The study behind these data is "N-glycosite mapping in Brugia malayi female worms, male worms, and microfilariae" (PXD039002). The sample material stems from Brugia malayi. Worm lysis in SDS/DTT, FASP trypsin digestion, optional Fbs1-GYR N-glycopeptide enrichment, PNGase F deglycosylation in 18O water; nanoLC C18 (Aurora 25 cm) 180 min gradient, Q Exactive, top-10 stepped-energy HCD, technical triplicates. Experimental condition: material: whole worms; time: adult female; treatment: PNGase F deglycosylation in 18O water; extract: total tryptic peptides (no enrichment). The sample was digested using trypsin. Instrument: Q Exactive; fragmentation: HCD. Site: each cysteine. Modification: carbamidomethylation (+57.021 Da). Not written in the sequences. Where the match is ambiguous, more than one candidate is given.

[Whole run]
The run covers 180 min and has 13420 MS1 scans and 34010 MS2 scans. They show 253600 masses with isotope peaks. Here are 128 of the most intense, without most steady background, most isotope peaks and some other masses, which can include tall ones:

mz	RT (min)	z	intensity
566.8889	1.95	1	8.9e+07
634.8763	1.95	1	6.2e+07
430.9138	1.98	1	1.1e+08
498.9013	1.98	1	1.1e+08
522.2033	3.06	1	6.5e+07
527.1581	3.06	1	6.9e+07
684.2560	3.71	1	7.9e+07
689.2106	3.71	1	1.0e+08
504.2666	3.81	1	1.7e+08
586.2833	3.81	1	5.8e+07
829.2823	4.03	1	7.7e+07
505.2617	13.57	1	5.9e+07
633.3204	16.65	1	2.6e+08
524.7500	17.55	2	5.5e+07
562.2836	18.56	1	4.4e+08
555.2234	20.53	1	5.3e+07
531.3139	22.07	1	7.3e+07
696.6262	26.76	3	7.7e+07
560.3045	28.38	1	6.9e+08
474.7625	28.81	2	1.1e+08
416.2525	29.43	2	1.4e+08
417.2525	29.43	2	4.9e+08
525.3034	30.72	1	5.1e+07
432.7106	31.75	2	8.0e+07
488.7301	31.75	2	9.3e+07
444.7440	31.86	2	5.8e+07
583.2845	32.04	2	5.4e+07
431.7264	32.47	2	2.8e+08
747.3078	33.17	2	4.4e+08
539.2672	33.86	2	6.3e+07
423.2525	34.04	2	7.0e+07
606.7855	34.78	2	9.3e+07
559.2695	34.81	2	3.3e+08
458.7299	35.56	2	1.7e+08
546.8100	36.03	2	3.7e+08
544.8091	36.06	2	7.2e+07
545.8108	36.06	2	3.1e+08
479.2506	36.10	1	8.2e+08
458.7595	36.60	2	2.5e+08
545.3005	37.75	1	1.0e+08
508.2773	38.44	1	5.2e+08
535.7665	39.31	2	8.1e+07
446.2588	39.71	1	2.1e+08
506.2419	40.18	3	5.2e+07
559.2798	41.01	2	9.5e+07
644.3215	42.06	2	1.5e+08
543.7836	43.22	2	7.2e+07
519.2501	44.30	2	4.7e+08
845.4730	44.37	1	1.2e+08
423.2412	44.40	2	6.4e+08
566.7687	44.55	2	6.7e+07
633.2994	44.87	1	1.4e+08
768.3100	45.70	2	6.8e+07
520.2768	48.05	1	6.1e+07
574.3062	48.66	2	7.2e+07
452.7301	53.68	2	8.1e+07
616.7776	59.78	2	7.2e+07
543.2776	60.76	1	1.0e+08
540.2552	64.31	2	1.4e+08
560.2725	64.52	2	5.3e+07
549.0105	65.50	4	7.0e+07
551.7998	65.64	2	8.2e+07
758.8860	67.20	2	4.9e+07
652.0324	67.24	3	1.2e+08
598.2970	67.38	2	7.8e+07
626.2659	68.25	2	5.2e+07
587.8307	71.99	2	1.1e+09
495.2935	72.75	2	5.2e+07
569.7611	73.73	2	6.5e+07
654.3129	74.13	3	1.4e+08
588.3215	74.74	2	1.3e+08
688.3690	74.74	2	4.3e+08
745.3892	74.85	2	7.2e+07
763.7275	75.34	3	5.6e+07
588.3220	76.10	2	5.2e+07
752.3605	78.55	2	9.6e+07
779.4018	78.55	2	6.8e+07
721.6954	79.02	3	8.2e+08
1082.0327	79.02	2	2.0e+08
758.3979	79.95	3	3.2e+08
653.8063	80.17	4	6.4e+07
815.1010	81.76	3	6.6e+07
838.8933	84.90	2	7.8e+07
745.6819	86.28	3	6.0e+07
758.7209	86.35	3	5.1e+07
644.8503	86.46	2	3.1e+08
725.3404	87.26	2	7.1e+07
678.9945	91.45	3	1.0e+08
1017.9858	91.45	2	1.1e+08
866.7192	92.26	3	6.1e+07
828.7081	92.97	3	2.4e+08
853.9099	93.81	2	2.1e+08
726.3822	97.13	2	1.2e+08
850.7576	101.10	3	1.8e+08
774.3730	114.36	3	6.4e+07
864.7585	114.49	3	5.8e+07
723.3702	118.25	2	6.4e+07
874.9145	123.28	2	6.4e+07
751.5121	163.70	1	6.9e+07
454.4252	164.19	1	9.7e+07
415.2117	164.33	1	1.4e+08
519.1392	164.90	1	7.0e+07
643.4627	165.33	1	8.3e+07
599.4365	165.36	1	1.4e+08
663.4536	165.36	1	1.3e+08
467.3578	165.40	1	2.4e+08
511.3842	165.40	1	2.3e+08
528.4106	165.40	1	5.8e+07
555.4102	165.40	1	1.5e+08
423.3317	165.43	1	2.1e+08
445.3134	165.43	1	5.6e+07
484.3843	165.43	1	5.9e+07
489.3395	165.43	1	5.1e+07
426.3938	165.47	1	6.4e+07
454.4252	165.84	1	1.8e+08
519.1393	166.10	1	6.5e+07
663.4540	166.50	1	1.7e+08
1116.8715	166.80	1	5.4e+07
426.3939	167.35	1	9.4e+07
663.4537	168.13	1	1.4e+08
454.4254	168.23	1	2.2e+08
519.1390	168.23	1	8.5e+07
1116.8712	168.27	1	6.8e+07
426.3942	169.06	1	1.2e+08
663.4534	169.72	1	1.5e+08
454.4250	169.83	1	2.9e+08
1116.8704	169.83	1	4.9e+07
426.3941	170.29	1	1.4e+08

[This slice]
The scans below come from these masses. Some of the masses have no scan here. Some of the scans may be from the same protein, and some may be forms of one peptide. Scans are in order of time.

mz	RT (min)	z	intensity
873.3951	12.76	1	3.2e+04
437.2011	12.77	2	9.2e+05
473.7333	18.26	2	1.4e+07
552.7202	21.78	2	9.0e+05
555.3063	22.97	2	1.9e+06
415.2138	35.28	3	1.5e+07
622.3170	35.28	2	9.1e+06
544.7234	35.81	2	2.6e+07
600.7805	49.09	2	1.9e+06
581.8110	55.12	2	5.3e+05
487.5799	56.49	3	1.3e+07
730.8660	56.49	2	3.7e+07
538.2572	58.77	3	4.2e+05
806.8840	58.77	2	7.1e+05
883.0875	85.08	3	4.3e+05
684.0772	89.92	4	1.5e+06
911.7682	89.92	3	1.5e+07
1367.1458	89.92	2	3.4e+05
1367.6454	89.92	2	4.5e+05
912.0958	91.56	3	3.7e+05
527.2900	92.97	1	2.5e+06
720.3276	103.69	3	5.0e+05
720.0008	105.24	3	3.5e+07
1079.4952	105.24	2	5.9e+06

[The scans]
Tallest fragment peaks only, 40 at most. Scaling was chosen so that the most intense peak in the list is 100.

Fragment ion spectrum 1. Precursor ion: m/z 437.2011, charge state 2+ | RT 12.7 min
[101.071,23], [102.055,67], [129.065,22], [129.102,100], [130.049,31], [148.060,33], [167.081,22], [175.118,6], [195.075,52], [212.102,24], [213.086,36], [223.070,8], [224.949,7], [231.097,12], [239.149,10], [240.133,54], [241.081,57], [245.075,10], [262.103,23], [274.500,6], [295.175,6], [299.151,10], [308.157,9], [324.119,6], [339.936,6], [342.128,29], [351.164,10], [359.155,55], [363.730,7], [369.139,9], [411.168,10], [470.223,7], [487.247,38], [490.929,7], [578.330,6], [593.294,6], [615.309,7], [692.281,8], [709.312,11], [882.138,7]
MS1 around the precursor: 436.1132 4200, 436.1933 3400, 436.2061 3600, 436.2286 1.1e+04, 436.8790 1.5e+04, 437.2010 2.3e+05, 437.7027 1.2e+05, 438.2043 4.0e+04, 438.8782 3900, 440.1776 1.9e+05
Best hit: EEQKPNE (prob. 99%)
Protein: 14-3-3-like protein 2, putative (Bm4259, A0A1P6C0L3)
Assignments: 148.060 y1 | 262.103 y2 | 359.155 y3 | 487.247 y4 | 615.309 y5 | 308.157 y5++ | 130.049 y1-H2O | 245.075 y2-NH3 | 342.128 y3-NH3 | 470.223 y4-NH3 | 299.151 y5-H2O++ | 241.081 b2-H2O | 369.139 b3-H2O | 709.312 b6-NH3 | 102.055 a1 | 231.097 a2 | 212.102 int PN | 101.071 immonium Q

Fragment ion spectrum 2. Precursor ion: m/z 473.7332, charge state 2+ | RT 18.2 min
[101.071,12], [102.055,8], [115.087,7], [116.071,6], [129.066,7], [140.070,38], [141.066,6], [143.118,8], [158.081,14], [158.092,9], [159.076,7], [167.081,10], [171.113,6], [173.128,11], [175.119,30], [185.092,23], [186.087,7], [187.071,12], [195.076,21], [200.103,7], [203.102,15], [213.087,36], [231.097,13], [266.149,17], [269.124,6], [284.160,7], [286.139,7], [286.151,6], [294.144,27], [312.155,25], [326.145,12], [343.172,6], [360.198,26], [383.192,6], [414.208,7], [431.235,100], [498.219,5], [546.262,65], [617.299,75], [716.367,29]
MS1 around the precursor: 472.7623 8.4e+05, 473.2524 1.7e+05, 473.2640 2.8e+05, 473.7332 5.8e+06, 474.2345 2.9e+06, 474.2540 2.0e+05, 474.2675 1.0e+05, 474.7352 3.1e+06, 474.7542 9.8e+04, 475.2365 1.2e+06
Best hit: ETVADAGQR (prob. 99%)
Protein: a variant or close relative of 14-3-3-like protein 2, putative (Bm4259, A0A1P6C0L3)
Assignments: 175.119 y1 | 360.198 y3 | 431.235 y4 | 546.262 y5 | 617.299 y6 | 716.367 y7 | 231.097 b2 | 158.092 y1-NH3 | 286.151 y2-NH3 | 343.172 y3-NH3 | 414.208 y4-NH3 | 213.087 b2-H2O | 312.155 b3-H2O | 383.192 b4-H2O | 498.219 b5-H2O | 102.055 a1 | 203.102 a2 | 129.066 int AG | 143.118 int VA-CO | 159.076 int AD-CO | 171.113 int VA | 186.087 int GQ | 187.071 int AD | 286.139 int VAD | 101.071 immonium Q

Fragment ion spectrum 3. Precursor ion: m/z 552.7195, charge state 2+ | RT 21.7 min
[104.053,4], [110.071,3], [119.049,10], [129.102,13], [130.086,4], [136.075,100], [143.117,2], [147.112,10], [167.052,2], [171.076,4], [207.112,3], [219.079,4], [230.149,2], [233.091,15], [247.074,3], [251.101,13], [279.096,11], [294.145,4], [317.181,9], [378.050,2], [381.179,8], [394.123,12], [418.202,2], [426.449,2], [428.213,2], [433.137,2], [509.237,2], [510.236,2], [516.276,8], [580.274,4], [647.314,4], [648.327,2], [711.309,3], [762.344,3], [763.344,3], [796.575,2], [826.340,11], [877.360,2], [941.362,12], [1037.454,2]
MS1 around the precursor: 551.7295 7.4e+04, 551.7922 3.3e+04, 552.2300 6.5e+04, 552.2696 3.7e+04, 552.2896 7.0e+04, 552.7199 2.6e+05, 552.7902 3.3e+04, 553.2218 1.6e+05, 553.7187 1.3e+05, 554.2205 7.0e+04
Best hit: YDDMAQSM[Oxidation]K (prob. 99%)
Protein: 14-3-3-like protein 2, putative (Bm4259, A0A1P6C0L3)
Assignments: 147.112 y1 | 294.145 y2 | 381.179 y3 | 509.237 y4 | 580.274 y5 | 711.309 y6 | 826.340 y7 | 941.362 y8 | 279.096 b2 | 394.123 b3 | 129.102 y1-H2O | 130.086 y1-NH3 | 230.149 y2-CH4SO | 317.181 y3-CH4SO | 516.276 y5-CH4SO | 647.314 y6-CH4SO | 762.344 y7-CH4SO | 251.101 a2 | 219.079 int DM-CO | 247.074 int DM | 433.137 int DDMA | 104.053 immonium M | 136.075 immonium Y

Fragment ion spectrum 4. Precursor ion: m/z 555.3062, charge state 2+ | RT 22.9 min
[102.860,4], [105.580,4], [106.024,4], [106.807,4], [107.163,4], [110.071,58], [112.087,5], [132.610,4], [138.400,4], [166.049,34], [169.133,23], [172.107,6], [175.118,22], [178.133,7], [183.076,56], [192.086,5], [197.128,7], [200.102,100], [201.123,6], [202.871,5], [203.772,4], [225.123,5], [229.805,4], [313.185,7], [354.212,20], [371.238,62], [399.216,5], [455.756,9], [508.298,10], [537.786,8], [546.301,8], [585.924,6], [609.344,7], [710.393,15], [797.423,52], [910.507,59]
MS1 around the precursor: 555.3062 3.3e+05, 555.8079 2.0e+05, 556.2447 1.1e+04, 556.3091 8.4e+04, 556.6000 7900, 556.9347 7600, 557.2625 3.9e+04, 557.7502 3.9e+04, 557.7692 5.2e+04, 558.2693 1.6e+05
Best hit: AQLSTTHPVR (prob. 99%)
Protein: 14-3-3-like protein 2, putative (Bm4259, A0A1P6C0L3)
Assignments: 175.118 y1 | 371.238 y3 | 508.298 y4 | 609.344 y5 | 710.393 y6 | 797.423 y7 | 399.216 y7++ | 910.507 y8 | 455.756 y8++ | 200.102 b2 | 313.185 b3 | 354.212 y3-NH3 | 183.076 b2-NH3 | 172.107 a2 | 546.301 precursor-H2O++ | 169.133 int PV-CO | 197.128 int PV | 201.123 int LS | 110.071 immonium H | 112.087 immonium R-NH3

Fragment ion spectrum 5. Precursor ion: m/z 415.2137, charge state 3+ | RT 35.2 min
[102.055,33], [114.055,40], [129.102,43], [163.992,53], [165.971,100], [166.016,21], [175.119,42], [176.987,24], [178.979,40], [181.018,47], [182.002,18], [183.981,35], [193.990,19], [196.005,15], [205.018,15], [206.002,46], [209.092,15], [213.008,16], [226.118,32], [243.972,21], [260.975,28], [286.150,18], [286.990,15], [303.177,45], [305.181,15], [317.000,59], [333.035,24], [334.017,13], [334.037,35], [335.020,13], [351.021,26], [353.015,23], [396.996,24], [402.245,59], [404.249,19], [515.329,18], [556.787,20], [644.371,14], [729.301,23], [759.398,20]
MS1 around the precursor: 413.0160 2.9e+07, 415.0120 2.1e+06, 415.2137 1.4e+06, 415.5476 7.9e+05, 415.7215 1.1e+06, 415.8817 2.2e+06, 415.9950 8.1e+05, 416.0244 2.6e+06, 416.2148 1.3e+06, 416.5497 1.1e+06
Best hit: [Acetyl]-AENKDELVQR (prob. 99%)
Protein: 14-3-3-like protein 2, putative (Bm4259, A0A1P6C0L3)
Assignments: 175.119 y1 | 303.177 y2 | 402.245 y3 | 515.329 y4 | 644.371 y5 | 759.398 y6 | 114.055 b1 | 729.301 b6 | 286.150 y2-NH3 | 556.787 y9-H2O++ | 102.055 immonium E

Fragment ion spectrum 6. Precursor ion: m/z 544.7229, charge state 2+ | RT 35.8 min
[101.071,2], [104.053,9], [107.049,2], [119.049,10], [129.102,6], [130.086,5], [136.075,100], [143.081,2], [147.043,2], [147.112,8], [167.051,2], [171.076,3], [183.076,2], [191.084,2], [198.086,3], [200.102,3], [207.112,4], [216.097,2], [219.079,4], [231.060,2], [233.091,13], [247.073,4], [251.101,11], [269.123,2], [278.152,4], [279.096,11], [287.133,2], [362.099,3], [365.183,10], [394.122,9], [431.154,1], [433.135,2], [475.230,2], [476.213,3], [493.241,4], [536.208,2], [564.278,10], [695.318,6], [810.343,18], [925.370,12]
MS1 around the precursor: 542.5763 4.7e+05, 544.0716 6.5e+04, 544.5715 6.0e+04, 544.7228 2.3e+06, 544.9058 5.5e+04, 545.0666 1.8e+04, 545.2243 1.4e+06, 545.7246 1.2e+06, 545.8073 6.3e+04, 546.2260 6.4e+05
Against scan 3, the neutral mass is about 15.99 Da lighter. Recurring here: scan 3's b2, b3 and y1. Shifted by that mass: that scan's y2 to 278.152, y3 to 365.183, y4 to 493.241, y5 to 564.278, y6 to 695.318.
Best hit: YDDMAQSMK (prob. 99%)
Protein: 14-3-3-like protein 2, putative (Bm4259, A0A1P6C0L3)
Assignments: 147.112 y1 | 278.152 y2 | 365.183 y3 | 493.241 y4 | 564.278 y5 | 695.318 y6 | 810.343 y7 | 925.370 y8 | 279.096 b2 | 394.122 b3 | 129.102 y1-H2O | 130.086 y1-NH3 | 475.230 y4-H2O | 476.213 y4-NH3 | 251.101 a2 | 536.208 precursor-NH3++ | 191.084 int SM-CO | 198.086 int QS-H2O | 200.102 int AQ | 216.097 int QS | 219.079 int SM | 231.060 int DD | 247.073 int DM | 269.123 int AQS-H2O | 287.133 int AQS | 362.099 int DDM | 433.135 int DDMA | 101.071 immonium Q | 104.053 immonium M | 136.075 immonium Y

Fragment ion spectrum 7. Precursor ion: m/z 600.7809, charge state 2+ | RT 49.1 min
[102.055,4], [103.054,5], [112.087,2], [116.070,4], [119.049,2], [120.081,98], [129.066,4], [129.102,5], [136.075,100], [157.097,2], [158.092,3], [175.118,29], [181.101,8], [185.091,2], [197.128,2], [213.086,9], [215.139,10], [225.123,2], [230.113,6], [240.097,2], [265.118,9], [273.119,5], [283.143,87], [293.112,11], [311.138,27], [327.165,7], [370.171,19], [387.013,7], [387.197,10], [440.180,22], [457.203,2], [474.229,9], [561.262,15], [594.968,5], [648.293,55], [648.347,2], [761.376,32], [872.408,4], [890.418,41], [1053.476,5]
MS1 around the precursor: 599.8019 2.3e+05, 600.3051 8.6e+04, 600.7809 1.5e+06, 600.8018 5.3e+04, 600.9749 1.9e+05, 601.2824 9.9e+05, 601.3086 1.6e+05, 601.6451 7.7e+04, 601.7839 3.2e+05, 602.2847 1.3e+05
Best hit: FYEISSSPDR (prob. 99%)
Protein: 14-3-3-like protein 2, putative (Bm4259, A0A1P6C0L3)
Assignments: 175.118 y1 | 387.197 y3 | 474.229 y4 | 561.262 y5 | 648.293 y6 | 761.376 y7 | 890.418 y8 | 1053.476 y9 | 311.138 b2 | 440.180 b3 | 158.092 y1-NH3 | 273.119 y2-NH3 | 370.171 y3-NH3 | 457.203 y4-NH3 | 872.408 y8-H2O | 283.143 a2 | 157.097 int SP-CO | 185.091 int SP | 213.086 int PD | 265.118 int YE-CO | 293.112 int YE | 102.055 immonium E | 112.087 immonium R-NH3 | 120.081 immonium F | 136.075 immonium Y

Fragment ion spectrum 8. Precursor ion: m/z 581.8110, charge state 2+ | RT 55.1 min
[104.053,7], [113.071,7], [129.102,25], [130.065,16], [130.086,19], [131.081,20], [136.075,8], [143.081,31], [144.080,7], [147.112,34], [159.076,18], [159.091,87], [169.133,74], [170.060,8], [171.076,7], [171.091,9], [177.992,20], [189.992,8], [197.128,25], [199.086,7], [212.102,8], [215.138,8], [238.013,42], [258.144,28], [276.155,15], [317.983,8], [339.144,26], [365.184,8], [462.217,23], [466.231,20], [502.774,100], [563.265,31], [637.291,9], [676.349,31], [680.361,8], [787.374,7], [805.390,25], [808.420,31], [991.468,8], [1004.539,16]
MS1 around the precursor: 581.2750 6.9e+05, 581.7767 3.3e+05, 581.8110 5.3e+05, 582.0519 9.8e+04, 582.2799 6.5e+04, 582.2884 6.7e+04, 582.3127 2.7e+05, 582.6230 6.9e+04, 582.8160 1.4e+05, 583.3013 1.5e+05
Best hit: GTPVQTITSMK (prob. 99%)
Protein: BMA-HMG-1.2 (bma-hmg-1.2, A0A0J9Y0V3)
Assignments: 147.112 y1 | 365.184 y3 | 466.231 y4 | 680.361 y6 | 808.420 y7 | 1004.539 y9 | 502.774 y9++ | 159.076 b2 | 129.102 y1-H2O | 130.086 y1-NH3 | 131.081 a2 | 104.053 immonium M

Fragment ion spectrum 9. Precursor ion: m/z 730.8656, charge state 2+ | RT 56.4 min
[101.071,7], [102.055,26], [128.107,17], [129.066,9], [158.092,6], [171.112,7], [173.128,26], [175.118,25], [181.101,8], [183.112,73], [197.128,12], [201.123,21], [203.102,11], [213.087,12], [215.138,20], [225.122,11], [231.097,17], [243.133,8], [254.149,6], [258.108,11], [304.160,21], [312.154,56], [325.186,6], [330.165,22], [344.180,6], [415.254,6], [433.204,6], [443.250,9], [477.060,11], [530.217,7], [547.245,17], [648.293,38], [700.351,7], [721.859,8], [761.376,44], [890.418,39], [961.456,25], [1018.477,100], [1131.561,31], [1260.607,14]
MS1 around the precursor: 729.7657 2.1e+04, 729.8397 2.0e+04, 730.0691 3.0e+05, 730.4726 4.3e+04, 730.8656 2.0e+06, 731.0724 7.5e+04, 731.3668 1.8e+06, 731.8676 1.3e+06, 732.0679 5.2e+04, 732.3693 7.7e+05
Best hit: VTELGAELTNEER (prob. 99%)
Protein: 14-3-3-like protein 2, putative (Bm4259, A0A1P6C0L3)
Assignments: 175.118 y1 | 304.160 y2 | 433.204 y3 | 547.245 y4 | 648.293 y5 | 761.376 y6 | 890.418 y7 | 961.456 y8 | 1018.477 y9 | 1131.561 y10 | 1260.607 y11 | 201.123 b2 | 330.165 b3 | 443.250 b4 | 700.351 b7 | 158.092 y1-NH3 | 530.217 y4-NH3 | 183.112 b2-H2O | 312.154 b3-H2O | 173.128 a2 | 415.254 a4 | 721.859 precursor-H2O++ | 101.071 int GA-CO | 129.066 int GA | 171.112 int LG | 197.128 int LT-H2O | 203.102 int TE-CO | 213.087 int TE-H2O | 215.138 int LT | 225.122 int EL-H2O | 231.097 int TE | 243.133 int EL | 258.108 int GAE | 344.180 int TEL | 102.055 immonium E

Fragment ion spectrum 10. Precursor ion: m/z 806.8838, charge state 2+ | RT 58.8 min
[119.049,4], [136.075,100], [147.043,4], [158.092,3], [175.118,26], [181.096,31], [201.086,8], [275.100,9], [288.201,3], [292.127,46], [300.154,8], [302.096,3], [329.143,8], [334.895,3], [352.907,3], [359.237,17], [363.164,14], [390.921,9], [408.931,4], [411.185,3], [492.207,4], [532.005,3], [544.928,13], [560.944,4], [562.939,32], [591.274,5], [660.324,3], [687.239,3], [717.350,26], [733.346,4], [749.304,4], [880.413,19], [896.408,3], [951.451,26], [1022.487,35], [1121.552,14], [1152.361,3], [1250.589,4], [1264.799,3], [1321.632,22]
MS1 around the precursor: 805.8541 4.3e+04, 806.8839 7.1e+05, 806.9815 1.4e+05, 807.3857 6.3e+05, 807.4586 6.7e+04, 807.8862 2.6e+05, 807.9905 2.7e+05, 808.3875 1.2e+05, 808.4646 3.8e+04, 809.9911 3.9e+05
Best hit: YQAEVAAYGGEDALR (prob. 99%)
Protein: BMA-HMG-1.2 (bma-hmg-1.2, A0A0J9Y0V3)
Assignments: 175.118 y1 | 288.201 y2 | 359.237 y3 | 660.324 y6 | 717.350 y7 | 880.413 y8 | 951.451 y9 | 1022.487 y10 | 1121.552 y11 | 1250.589 y12 | 1321.632 y13 | 292.127 b2 | 363.164 b3 | 492.207 b4 | 591.274 b5 | 733.346 b7 | 896.408 b8 | 158.092 y1-NH3 | 275.100 b2-NH3 | 201.086 int AE | 300.154 int AEV | 302.096 int GED | 329.143 int QAE | 136.075 immonium Y

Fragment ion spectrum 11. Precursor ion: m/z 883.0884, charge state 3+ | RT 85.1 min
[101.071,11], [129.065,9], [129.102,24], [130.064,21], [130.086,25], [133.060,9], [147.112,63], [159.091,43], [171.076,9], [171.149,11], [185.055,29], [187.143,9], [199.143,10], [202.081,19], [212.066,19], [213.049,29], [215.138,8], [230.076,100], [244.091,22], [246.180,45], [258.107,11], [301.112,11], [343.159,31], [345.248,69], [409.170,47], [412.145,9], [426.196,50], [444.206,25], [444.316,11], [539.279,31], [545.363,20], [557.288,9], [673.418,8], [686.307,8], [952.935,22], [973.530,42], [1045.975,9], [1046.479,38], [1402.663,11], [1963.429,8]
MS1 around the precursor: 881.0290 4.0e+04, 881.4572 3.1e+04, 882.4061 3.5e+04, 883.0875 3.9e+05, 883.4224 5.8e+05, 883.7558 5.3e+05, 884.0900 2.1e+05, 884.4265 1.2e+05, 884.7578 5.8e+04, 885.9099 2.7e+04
Best hit: DNLTLWTSDAGAGDQEGNEQTVVVK (prob. 99%)
Protein: a variant or close relative of 14-3-3-like protein 2, putative (Bm4259, A0A1P6C0L3)
Assignments: 147.112 y1 | 246.180 y2 | 345.248 y3 | 444.316 y4 | 545.363 y5 | 673.418 y6 | 973.530 y9 | 1402.663 y13 | 952.935 y19++ | 1045.975 y20++ | 230.076 b2 | 343.159 b3 | 444.206 b4 | 557.288 b5 | 1046.479 b9 | 129.102 y1-H2O | 130.086 y1-NH3 | 212.066 b2-H2O | 213.049 b2-NH3 | 426.196 b4-H2O | 539.279 b5-H2O | 202.081 a2 | 129.065 int AG | 171.149 int VV-CO | 187.143 int LT-CO | 199.143 int VV | 215.138 int LT | 244.091 int DQ | 258.107 int QE | 301.112 int GDQ | 101.071 immonium Q | 159.091 immonium W

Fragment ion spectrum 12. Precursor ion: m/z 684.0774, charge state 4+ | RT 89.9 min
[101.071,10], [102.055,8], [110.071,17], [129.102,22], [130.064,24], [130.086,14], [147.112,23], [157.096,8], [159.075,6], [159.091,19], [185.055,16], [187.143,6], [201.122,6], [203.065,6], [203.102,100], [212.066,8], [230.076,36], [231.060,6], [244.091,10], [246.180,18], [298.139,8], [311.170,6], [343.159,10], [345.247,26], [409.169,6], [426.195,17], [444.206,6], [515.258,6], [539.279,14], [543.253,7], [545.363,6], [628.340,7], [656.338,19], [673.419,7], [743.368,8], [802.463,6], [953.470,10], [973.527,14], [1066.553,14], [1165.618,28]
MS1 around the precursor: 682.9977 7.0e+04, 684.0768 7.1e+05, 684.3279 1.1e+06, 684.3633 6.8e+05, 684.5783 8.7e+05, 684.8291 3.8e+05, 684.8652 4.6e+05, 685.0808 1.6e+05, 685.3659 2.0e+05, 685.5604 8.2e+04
Best hit: DNLTLWTSDAGVDDQEGNEQTVVVK (prob. 90%)
Protein: 14-3-3-like protein 2, putative (Bm4259, A0A1P6C0L3)
Assignments: 147.112 y1 | 246.180 y2 | 345.247 y3 | 545.363 y5 | 673.419 y6 | 802.463 y7 | 973.527 y9 | 230.076 b2 | 343.159 b3 | 444.206 b4 | 743.368 b6 | 129.102 y1-H2O | 130.086 y1-NH3 | 212.066 b2-H2O | 426.195 b4-H2O | 539.279 b5-H2O | 244.091 int DAG | 101.071 immonium Q | 102.055 immonium E | 159.091 immonium W

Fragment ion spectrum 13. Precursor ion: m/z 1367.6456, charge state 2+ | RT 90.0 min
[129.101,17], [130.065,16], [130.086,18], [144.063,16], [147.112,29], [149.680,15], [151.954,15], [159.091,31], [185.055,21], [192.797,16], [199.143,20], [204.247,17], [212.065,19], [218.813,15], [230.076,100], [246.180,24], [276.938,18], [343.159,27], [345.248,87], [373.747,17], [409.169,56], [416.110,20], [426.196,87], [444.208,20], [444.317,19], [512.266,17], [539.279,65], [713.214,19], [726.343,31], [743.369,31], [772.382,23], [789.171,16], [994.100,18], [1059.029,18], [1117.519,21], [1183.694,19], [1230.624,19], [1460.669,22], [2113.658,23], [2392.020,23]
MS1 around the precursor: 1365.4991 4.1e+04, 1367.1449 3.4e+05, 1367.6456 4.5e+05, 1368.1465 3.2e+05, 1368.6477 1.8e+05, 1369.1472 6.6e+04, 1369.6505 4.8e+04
Best hit: DNLTLWTSDAGVDDQEGNEQTVVVK at M+1 (prob. 90%)
Protein: 14-3-3-like protein 2, putative (Bm4259, A0A1P6C0L3)
Assignments: 147.112 y1 | 246.180 y2 | 345.248 y3 | 444.317 y4 | 1230.624 y11 | 1460.669 y13 | 230.076 b2 | 343.159 b3 | 444.208 b4 | 743.369 b6 | 1117.519 b10 | 129.101 y1-H2O | 130.086 y1-NH3 | 212.065 b2-H2O | 426.196 b4-H2O | 539.279 b5-H2O | 726.343 b6-NH3 | 199.143 int VV | 159.091 immonium W

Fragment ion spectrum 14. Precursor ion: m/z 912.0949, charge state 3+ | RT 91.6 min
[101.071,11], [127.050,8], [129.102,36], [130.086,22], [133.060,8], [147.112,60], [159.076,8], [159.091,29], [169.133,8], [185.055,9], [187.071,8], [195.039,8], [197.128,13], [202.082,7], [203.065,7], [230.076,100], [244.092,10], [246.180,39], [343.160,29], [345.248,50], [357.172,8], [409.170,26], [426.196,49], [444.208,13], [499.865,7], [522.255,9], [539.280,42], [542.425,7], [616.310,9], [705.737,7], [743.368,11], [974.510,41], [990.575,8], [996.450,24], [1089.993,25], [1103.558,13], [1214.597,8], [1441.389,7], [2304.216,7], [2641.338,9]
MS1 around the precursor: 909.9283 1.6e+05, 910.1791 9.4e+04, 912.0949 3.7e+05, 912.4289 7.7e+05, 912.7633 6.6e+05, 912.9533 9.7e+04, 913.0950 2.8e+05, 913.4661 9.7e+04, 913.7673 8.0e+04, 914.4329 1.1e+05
Relative to scan 12, this peptide measures about 0.98 Da heavier. Shared peaks include that scan's b2, b3, b4, b6, y1, y2 and y3. Moved by the same mass: that scan's y9 to 974.510.
Best hit: DNLTLWTSDAGVDDQEGN[Deamidated]EQTVVVK (prob. 80%); else DNLTLWTSDAGVDDQEGNEQ[Deamidated]TVVVK (prob. 5%)
Protein: 14-3-3-like protein 2, putative (Bm4259, A0A1P6C0L3)
Assignments (first sequence): 147.112 y1 | 246.180 y2 | 345.248 y3 | 974.510 y9 | 1103.558 y10 | 616.310 y11++ | 996.450 y19++ | 230.076 b2 | 343.160 b3 | 444.208 b4 | 743.368 b6 | 129.102 y1-H2O | 130.086 y1-NH3 | 426.196 b4-H2O | 539.280 b5-H2O | 202.082 a2 | 159.076 int DA-CO | 185.055 int SD-H2O | 187.071 int DA | 203.065 int SD | 244.092 int DQ | 101.071 immonium Q | 159.091 immonium W

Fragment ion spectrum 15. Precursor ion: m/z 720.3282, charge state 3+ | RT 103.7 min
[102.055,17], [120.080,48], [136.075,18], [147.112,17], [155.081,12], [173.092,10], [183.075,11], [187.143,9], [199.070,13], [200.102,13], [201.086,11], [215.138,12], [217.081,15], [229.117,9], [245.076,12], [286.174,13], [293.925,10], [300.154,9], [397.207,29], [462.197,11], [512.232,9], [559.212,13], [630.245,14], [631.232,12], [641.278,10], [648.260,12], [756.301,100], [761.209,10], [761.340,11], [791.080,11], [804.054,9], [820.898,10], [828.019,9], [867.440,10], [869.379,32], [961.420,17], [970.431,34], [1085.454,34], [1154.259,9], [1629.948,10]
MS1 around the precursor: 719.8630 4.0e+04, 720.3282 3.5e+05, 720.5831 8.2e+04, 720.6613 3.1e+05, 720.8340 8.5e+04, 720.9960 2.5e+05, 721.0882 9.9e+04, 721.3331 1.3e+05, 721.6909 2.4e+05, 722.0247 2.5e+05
Best hit: QAFDDAIAELDTLN[Deamidated]EDSYK (prob. 99%)
Protein: 14-3-3-like protein 2, putative (Bm4259, A0A1P6C0L3)
Assignments: 147.112 y1 | 397.207 y3 | 512.232 y4 | 641.278 y5 | 756.301 y6 | 869.379 y7 | 970.431 y8 | 1085.454 y9 | 200.102 b2 | 462.197 b4 | 648.260 b6 | 761.340 b7 | 961.420 b9 | 183.075 b2-NH3 | 559.212 b5-H2O | 630.245 b6-H2O | 631.232 b6-NH3 | 173.092 int AE-CO | 187.143 int TL-CO | 199.070 int DT-H2O | 201.086 int AE | 215.138 int TL | 217.081 int DT | 229.117 int LD | 245.076 int N[Deamidated]E | 300.154 int DAI | 102.055 immonium E | 120.080 immonium F | 136.075 immonium Y

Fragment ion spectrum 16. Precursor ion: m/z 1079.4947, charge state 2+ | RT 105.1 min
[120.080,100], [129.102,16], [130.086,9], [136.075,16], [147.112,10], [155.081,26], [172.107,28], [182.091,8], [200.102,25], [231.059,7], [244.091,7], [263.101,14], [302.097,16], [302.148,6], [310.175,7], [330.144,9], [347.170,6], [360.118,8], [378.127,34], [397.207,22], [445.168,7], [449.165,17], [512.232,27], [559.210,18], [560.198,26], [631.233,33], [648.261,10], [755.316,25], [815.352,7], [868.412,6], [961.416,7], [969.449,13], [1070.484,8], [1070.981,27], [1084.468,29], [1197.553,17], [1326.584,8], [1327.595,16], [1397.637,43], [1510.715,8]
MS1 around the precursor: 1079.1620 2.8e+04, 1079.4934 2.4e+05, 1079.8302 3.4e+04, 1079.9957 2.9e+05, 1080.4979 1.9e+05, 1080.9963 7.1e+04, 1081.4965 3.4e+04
Relative to scan 15, this peptide measures about 0.99 Da lighter. The peaks in common include scan 15's b2, b6, b9, y1, y3 and y4. Moved by the same mass: that scan's y6 to 755.316, y8 to 969.449, y9 to 1084.468.
Best hit: QAFDDAIAELDTLNEDSYK (prob. 99%)
Protein: 14-3-3-like protein 2, putative (Bm4259, A0A1P6C0L3)
Assignments: 147.112 y1 | 310.175 y2 | 397.207 y3 | 512.232 y4 | 755.316 y6 | 969.449 y8 | 1084.468 y9 | 1197.553 y10 | 1397.637 y12 | 1510.715 y13 | 200.102 b2 | 347.170 b3 | 648.261 b6 | 961.416 b9 | 129.102 y1-H2O | 130.086 y1-NH3 | 182.091 b2-H2O | 330.144 b3-NH3 | 445.168 b4-NH3 | 559.210 b5-H2O | 560.198 b5-NH3 | 631.233 b6-NH3 | 815.352 b8-NH3 | 172.107 a2 | 1070.484 precursor-H2O++ | 1070.981 precursor-NH3++ | 231.059 int DD | 244.091 int NE | 263.101 int FD | 302.097 int DDA | 378.127 int FDD | 449.165 int AFDD | 120.080 immonium F | 136.075 immonium Y

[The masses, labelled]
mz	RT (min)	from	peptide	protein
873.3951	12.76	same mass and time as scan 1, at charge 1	EEQKPNE	14-3-3-like protein 2, putative (A0A1P6C0L3)
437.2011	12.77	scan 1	EEQKPNE	14-3-3-like protein 2, putative (A0A1P6C0L3)
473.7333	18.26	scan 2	ETVADAGQR	a variant or close relative of 14-3-3-like protein 2, putative (A0A1P6C0L3)
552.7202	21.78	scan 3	YDDMAQSM[Oxidation]K	14-3-3-like protein 2, putative (A0A1P6C0L3)
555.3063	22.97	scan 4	AQLSTTHPVR	14-3-3-like protein 2, putative (A0A1P6C0L3)
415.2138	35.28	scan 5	[Acetyl]-AENKDELVQR	14-3-3-like protein 2, putative (A0A1P6C0L3)
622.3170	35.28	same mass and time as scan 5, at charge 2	[Acetyl]-AENKDELVQR	14-3-3-like protein 2, putative (A0A1P6C0L3)
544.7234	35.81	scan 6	YDDMAQSMK	14-3-3-like protein 2, putative (A0A1P6C0L3)
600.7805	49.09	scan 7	FYEISSSPDR	14-3-3-like protein 2, putative (A0A1P6C0L3)
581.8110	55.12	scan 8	GTPVQTITSMK	bma-hmg-1.2
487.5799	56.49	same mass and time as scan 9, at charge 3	VTELGAELTNEER	14-3-3-like protein 2, putative (A0A1P6C0L3)
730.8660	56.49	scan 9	VTELGAELTNEER	14-3-3-like protein 2, putative (A0A1P6C0L3)
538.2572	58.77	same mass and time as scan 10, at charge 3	YQAEVAAYGGEDALR	bma-hmg-1.2
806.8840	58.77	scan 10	YQAEVAAYGGEDALR	bma-hmg-1.2
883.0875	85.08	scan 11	DNLTLWTSDAGAGDQEGNEQTVVVK	a variant or close relative of 14-3-3-like protein 2, putative (A0A1P6C0L3)
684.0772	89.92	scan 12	DNLTLWTSDAGVDDQEGNEQTVVVK	14-3-3-like protein 2, putative (A0A1P6C0L3)
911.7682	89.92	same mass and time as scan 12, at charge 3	DNLTLWTSDAGVDDQEGNEQTVVVK	14-3-3-like protein 2, putative (A0A1P6C0L3)
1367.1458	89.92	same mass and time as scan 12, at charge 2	DNLTLWTSDAGVDDQEGNEQTVVVK	14-3-3-like protein 2, putative (A0A1P6C0L3)
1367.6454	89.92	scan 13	DNLTLWTSDAGVDDQEGNEQTVVVK at M+1	14-3-3-like protein 2, putative (A0A1P6C0L3)
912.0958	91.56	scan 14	DNLTLWTSDAGVDDQEGN[Deamidated]EQTVVVK (site uncertain)	14-3-3-like protein 2, putative (A0A1P6C0L3)
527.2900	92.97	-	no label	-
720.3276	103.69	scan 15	QAFDDAIAELDTLN[Deamidated]EDSYK	14-3-3-like protein 2, putative (A0A1P6C0L3)
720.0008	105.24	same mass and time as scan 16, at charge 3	QAFDDAIAELDTLNEDSYK	14-3-3-like protein 2, putative (A0A1P6C0L3)
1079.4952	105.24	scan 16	QAFDDAIAELDTLNEDSYK	14-3-3-like protein 2, putative (A0A1P6C0L3)

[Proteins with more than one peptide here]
- Scans 1, 2, 3, 4, 5, 6, 7, 9, 11, 12, 13, 14, 15 and 16: 10 peptides of 14-3-3-like protein 2, putative (Bm4259, A0A1P6C0L3) or of its close relatives.
- Scans 8 and 10: 2 peptides of BMA-HMG-1.2 (bma-hmg-1.2, A0A0J9Y0V3). These scans cover residues 71-85 and 166-176 of its 217 residues.